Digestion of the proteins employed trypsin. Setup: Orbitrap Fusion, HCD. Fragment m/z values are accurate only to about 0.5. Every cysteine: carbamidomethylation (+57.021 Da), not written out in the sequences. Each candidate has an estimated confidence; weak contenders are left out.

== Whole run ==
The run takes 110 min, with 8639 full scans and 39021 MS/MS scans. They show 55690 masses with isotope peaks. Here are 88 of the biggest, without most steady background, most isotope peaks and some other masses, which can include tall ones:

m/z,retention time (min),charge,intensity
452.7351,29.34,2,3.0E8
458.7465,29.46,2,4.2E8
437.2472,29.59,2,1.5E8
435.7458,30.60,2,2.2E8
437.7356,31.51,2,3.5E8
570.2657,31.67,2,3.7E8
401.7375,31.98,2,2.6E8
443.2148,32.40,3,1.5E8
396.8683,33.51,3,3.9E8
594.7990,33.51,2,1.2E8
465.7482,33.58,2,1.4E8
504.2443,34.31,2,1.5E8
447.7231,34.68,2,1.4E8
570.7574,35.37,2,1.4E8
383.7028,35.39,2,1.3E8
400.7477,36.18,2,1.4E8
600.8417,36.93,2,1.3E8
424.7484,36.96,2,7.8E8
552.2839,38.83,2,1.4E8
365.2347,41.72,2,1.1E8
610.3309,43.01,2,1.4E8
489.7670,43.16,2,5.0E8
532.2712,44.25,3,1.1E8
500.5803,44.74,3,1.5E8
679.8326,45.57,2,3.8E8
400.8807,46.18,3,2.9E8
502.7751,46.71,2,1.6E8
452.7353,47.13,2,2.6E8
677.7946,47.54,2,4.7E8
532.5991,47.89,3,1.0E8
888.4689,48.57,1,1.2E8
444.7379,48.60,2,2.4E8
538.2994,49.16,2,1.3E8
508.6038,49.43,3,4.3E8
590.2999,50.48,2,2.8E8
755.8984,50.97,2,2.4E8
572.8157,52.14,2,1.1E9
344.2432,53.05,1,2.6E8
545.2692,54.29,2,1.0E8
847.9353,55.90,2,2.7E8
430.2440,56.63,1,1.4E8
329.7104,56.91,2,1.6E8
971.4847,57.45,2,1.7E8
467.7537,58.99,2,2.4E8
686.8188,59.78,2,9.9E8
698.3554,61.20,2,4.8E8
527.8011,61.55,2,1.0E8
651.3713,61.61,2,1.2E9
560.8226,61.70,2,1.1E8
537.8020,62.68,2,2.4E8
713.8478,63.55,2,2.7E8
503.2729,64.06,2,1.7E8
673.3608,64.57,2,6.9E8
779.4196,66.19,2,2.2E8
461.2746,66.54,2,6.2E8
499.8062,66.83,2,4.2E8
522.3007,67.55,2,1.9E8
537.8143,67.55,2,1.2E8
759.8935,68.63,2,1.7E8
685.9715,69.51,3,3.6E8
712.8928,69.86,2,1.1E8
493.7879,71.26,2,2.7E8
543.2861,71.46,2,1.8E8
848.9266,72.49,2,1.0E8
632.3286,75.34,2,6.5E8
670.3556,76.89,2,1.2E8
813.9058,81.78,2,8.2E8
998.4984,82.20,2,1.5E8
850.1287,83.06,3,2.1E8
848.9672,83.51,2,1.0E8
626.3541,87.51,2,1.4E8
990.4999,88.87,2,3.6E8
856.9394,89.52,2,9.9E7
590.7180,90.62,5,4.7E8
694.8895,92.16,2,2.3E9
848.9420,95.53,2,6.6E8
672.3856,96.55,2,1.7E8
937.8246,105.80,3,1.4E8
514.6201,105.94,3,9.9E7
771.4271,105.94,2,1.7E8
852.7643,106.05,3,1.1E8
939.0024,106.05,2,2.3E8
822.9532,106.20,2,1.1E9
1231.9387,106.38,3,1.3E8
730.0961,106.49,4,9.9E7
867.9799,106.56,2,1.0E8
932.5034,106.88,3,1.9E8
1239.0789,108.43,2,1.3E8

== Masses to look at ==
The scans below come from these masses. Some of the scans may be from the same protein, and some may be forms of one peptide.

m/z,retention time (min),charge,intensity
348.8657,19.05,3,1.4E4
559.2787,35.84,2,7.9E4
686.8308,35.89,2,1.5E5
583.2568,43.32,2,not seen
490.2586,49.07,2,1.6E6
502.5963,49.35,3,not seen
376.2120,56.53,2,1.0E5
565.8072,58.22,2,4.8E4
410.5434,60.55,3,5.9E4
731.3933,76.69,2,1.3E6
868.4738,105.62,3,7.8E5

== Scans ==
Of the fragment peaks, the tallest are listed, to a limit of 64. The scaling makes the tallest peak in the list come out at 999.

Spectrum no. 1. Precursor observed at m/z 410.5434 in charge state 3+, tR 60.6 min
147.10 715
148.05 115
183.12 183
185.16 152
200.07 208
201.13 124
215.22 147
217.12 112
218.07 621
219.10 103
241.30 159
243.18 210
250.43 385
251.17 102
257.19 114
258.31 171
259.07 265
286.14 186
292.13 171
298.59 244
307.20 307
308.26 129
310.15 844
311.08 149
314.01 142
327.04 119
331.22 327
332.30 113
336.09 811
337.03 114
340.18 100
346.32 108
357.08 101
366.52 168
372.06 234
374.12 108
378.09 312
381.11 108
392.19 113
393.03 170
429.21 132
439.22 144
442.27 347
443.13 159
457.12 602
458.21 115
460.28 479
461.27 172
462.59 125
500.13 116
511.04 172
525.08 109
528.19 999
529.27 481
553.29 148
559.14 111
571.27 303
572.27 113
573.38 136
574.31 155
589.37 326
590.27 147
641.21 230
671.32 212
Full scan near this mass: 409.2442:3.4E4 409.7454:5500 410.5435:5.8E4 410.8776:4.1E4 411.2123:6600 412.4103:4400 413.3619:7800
Likeliest peptide: DGHFALEELAK
Chance of being right: 0.99
Fragment assignments: 528.19 (b5); 310.15 (b3); 147.10 (y1); 218.07 (y2); 457.12 (b4); 460.28 (y4); 331.22 (y3); 589.37 (y5); 641.21 (b6); 461.27 (y4 13C); 292.13 (b3-H2O); 590.27 (y5 13C); 458.21 (b4 13C)

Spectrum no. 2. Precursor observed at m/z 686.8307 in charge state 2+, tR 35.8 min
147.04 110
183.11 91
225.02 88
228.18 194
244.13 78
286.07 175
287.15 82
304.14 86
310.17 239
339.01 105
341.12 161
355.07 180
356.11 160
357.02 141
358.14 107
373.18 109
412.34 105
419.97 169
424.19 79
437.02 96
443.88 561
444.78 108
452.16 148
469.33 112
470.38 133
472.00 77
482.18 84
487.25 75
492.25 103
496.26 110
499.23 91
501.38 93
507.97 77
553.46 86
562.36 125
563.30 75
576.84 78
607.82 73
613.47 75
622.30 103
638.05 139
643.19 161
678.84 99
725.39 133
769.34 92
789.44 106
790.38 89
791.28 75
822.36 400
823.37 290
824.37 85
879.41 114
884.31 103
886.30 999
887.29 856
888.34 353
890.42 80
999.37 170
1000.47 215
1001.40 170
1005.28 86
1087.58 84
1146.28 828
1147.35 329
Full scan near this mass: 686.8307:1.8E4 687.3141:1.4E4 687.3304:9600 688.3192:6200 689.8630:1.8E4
Likeliest peptide: GDLSNPGAVM[+15.9949]GNPK
Chance of being right: 0.99
Fragment assignments: 886.30 (y9); 443.88 (y9++); 1000.47 (y10); 355.07 (b4-H2O); 286.07 (b3); 1001.40 (y10 13C); 341.12 (y3-NH3); 643.19 (y6-H2O); 562.36 (y5); 147.04 (y1); 373.18 (b4); 789.44 (y8); 1087.58 (y11); 244.13 (y2); 487.25 (b5)

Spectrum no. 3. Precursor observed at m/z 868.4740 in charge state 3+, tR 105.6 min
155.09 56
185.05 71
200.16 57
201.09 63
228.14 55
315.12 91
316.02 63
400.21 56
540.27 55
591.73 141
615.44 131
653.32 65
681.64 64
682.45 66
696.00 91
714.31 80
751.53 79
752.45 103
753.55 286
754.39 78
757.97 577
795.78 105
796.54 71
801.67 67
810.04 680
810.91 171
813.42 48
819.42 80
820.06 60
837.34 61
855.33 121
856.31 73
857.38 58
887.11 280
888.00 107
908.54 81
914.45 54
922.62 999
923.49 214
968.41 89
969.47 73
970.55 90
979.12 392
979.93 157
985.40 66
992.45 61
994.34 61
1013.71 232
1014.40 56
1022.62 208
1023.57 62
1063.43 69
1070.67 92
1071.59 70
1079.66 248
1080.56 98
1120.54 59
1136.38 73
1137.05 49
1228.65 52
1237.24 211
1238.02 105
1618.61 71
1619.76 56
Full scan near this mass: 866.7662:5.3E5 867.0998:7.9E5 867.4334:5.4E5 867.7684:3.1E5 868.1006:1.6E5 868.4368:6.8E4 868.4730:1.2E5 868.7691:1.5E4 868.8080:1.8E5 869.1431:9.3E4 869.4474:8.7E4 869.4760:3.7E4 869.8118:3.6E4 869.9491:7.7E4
Likeliest peptide: ALLQGGVSSSAHCSRPSARPPRRR
Chance of being right: 0.30
Fragment assignments: 887.11 (y15-H2O++); 908.54 (y7); 819.42 (y6-H2O); 185.05 (b2); 837.34 (y6); 540.27 (b6); 1137.05 (b22++); 813.42 (b9)

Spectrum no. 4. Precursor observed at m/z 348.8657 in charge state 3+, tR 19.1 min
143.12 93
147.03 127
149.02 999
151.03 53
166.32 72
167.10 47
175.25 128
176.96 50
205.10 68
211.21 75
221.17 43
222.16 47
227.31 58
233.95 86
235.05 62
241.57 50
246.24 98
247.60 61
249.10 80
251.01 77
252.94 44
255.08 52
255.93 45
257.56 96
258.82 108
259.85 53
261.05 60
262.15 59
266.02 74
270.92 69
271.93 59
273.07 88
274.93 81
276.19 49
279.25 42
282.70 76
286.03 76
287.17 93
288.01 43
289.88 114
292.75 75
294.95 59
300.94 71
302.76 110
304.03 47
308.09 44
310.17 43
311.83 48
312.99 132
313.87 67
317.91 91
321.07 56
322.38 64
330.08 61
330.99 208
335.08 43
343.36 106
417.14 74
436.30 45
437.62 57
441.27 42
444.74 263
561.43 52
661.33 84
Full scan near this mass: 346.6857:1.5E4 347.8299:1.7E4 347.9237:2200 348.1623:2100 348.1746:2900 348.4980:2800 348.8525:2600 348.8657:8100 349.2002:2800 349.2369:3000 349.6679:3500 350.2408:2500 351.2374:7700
Likeliest peptide: EETLALGRR
Chance of being right: 0.45
Fragment assignments: 330.99 (y2); 312.99 (y2-H2O); 258.82 (b2)

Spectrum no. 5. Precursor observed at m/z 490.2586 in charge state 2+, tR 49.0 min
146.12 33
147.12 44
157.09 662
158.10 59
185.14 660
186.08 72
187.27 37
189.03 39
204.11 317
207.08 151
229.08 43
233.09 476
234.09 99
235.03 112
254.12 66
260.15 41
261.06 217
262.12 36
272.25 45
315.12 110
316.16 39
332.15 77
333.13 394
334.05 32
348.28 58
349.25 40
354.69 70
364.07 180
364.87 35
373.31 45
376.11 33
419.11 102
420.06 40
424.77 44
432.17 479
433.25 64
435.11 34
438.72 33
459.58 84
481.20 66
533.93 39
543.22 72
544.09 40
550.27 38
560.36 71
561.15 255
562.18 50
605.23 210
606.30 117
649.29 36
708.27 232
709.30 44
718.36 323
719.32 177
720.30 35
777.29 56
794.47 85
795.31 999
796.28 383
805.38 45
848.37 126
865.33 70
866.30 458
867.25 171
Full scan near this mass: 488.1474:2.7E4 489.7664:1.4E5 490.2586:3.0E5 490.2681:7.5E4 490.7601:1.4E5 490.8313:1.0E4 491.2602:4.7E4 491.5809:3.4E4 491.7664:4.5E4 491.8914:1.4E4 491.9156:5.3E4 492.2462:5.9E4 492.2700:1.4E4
Likeliest peptide: LAYEQLDK
Chance of being right: 0.55
Fragment assignments: 795.31 (y6); 157.09 (a2); 185.14 (b2); 866.30 (y7); 796.28 (y6 13C); 718.36 (b6); 605.23 (b5); 719.32 (b6 13C); 867.25 (y7 13C); 848.37 (y7-H2O); 481.20 (p-H2O++); 348.28 (b3); 777.29 (y6-H2O); 805.38 (a7); 147.12 (y1); 262.12 (y2)

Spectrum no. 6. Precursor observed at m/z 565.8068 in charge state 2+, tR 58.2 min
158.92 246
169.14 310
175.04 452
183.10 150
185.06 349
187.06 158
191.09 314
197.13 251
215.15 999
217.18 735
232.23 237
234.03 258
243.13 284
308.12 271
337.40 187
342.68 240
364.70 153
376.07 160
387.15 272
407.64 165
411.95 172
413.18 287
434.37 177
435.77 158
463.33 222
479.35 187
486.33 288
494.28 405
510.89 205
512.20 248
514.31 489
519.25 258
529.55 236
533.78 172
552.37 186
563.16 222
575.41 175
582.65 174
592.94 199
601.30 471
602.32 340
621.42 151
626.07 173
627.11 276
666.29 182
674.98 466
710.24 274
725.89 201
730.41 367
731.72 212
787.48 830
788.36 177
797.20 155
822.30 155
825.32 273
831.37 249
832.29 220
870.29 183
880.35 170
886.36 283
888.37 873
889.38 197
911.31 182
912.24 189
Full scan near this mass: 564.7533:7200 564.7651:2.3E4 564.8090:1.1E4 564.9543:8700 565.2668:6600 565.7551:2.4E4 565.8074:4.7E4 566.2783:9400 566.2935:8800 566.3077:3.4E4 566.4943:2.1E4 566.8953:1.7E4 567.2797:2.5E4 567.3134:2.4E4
Likeliest peptide: ELTGEDVLVR
Chance of being right: 0.98
Fragment assignments: 215.15 (a2); 888.37 (y8); 787.48 (y7); 601.30 (y5); 175.04 (y1); 730.41 (y6); 486.33 (y4); 243.13 (b2); 387.15 (y3); 512.20 (b5-H2O); 889.38 (y8 13C); 788.36 (y7 13C)

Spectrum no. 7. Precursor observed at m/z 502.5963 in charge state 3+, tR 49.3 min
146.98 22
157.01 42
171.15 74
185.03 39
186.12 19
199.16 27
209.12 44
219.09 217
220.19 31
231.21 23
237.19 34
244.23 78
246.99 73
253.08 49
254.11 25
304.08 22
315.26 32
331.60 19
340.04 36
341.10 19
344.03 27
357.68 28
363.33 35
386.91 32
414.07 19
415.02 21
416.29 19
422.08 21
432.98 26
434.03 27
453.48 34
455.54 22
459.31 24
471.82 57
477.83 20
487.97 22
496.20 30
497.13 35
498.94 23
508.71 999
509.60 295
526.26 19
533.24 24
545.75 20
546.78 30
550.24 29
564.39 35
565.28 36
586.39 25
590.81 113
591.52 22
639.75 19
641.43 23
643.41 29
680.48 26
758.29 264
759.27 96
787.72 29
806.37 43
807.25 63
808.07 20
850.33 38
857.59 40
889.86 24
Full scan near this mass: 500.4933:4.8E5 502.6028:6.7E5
Likeliest peptide: not identified

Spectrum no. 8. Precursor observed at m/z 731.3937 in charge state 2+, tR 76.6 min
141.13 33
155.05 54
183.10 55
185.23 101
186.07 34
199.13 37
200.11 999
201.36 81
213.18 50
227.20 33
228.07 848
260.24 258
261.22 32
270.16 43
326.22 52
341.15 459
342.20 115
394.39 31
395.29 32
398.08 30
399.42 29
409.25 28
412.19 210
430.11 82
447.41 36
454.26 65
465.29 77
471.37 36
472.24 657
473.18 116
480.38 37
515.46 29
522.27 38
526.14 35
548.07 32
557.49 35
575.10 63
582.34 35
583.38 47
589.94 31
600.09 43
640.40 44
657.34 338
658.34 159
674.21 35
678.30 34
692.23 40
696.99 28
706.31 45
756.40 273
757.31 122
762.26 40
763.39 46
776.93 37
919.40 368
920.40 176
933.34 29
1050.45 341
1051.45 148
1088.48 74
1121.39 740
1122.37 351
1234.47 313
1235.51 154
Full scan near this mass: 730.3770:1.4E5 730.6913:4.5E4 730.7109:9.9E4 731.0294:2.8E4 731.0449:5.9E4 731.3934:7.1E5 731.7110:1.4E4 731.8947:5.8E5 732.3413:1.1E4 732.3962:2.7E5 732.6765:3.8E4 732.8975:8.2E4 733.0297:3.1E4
Likeliest peptide: no peptide assigned

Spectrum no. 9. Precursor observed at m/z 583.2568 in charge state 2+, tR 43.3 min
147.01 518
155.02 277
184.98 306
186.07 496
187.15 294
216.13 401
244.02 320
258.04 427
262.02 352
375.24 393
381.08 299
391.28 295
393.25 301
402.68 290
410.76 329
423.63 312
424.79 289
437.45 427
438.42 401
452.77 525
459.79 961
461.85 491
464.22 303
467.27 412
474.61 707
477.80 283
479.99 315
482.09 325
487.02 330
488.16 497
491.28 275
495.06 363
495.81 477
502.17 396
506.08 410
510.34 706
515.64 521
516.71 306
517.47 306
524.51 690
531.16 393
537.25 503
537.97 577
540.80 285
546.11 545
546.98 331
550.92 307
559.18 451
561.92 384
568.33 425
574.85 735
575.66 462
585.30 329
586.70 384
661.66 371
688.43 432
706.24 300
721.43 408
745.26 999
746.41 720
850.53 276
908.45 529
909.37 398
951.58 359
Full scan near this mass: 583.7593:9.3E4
Likeliest peptide: TNEDDMLAEK
Chance of being right: 0.40
Fragment assignments: 459.79 (b4 or y4); 574.85 (b5); 147.01 (y1); 706.24 (y6)

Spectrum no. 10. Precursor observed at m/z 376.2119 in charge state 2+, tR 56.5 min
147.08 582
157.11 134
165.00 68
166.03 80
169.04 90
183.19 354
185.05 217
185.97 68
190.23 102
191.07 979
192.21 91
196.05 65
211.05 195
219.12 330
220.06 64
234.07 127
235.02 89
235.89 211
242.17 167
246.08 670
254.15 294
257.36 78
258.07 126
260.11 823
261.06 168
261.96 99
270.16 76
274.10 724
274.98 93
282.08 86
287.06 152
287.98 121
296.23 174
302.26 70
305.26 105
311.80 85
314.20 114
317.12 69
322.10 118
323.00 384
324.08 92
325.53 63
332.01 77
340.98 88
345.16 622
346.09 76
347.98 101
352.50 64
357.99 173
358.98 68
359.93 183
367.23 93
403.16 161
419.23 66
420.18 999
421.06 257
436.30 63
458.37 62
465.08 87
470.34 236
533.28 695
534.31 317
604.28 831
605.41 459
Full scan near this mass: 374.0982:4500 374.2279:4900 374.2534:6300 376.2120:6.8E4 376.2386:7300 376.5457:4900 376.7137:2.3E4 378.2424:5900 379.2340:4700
Likeliest peptide: AFIAAMK
Chance of being right: 0.60
Fragment assignments: 420.18 (y4); 191.07 (a2); 260.11 (y2-H2O); 533.28 (y5); 147.08 (y1); 219.12 (b2); 534.31 (y5 13C); 421.06 (y4 13C); 403.16 (b4 or y4-NH3); 314.20 (b3-H2O); 367.23 (p-H2O++)

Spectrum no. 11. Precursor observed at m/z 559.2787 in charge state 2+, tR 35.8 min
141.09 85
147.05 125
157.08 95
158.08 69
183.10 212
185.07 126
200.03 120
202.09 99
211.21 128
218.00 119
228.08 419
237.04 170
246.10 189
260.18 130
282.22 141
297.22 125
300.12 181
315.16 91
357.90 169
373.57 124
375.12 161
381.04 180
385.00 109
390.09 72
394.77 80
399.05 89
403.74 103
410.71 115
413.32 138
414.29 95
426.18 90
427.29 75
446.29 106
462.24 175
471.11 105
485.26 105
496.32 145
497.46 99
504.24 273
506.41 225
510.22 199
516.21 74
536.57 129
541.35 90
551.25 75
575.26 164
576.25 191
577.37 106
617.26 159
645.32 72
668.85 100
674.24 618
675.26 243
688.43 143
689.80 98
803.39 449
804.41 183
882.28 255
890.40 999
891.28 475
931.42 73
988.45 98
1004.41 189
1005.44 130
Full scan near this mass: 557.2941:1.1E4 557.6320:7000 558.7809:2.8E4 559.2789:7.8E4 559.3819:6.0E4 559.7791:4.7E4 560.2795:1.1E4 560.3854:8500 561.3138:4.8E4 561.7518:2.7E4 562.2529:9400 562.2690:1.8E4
Likeliest peptide: LNSEGLEEAR
Chance of being right: 0.99
Fragment assignments: 890.40 (y8); 674.24 (y6); 891.28 (y8 13C); 803.39 (y7); 228.08 (b2); 504.24 (y4); 675.26 (y6 13C); 246.10 (y2); 1004.41 (y9); 804.41 (y7 13C); 375.12 (y3); 617.26 (y5); 1005.44 (y9 13C); 200.03 (a2); 157.08 (y1-H2O); 315.16 (b3); 426.18 (b4-H2O); 551.25 (p-NH3++)

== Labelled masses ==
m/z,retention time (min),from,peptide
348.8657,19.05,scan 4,EETLALGRR (only a guess)
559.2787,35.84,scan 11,LNSEGLEEAR
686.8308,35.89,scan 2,GDLSNPGAVM[+15.9949]GNPK
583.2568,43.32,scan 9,TNEDDMLAEK (only a guess)
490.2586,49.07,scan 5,LAYEQLDK (uncertain)
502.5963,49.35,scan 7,unknown
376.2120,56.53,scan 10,AFIAAMK (uncertain)
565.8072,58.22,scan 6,ELTGEDVLVR
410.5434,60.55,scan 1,DGHFALEELAK
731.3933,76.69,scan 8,unknown
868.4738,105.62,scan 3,ALLQGGVSSSAHCSRPSARPPRRR (only a guess)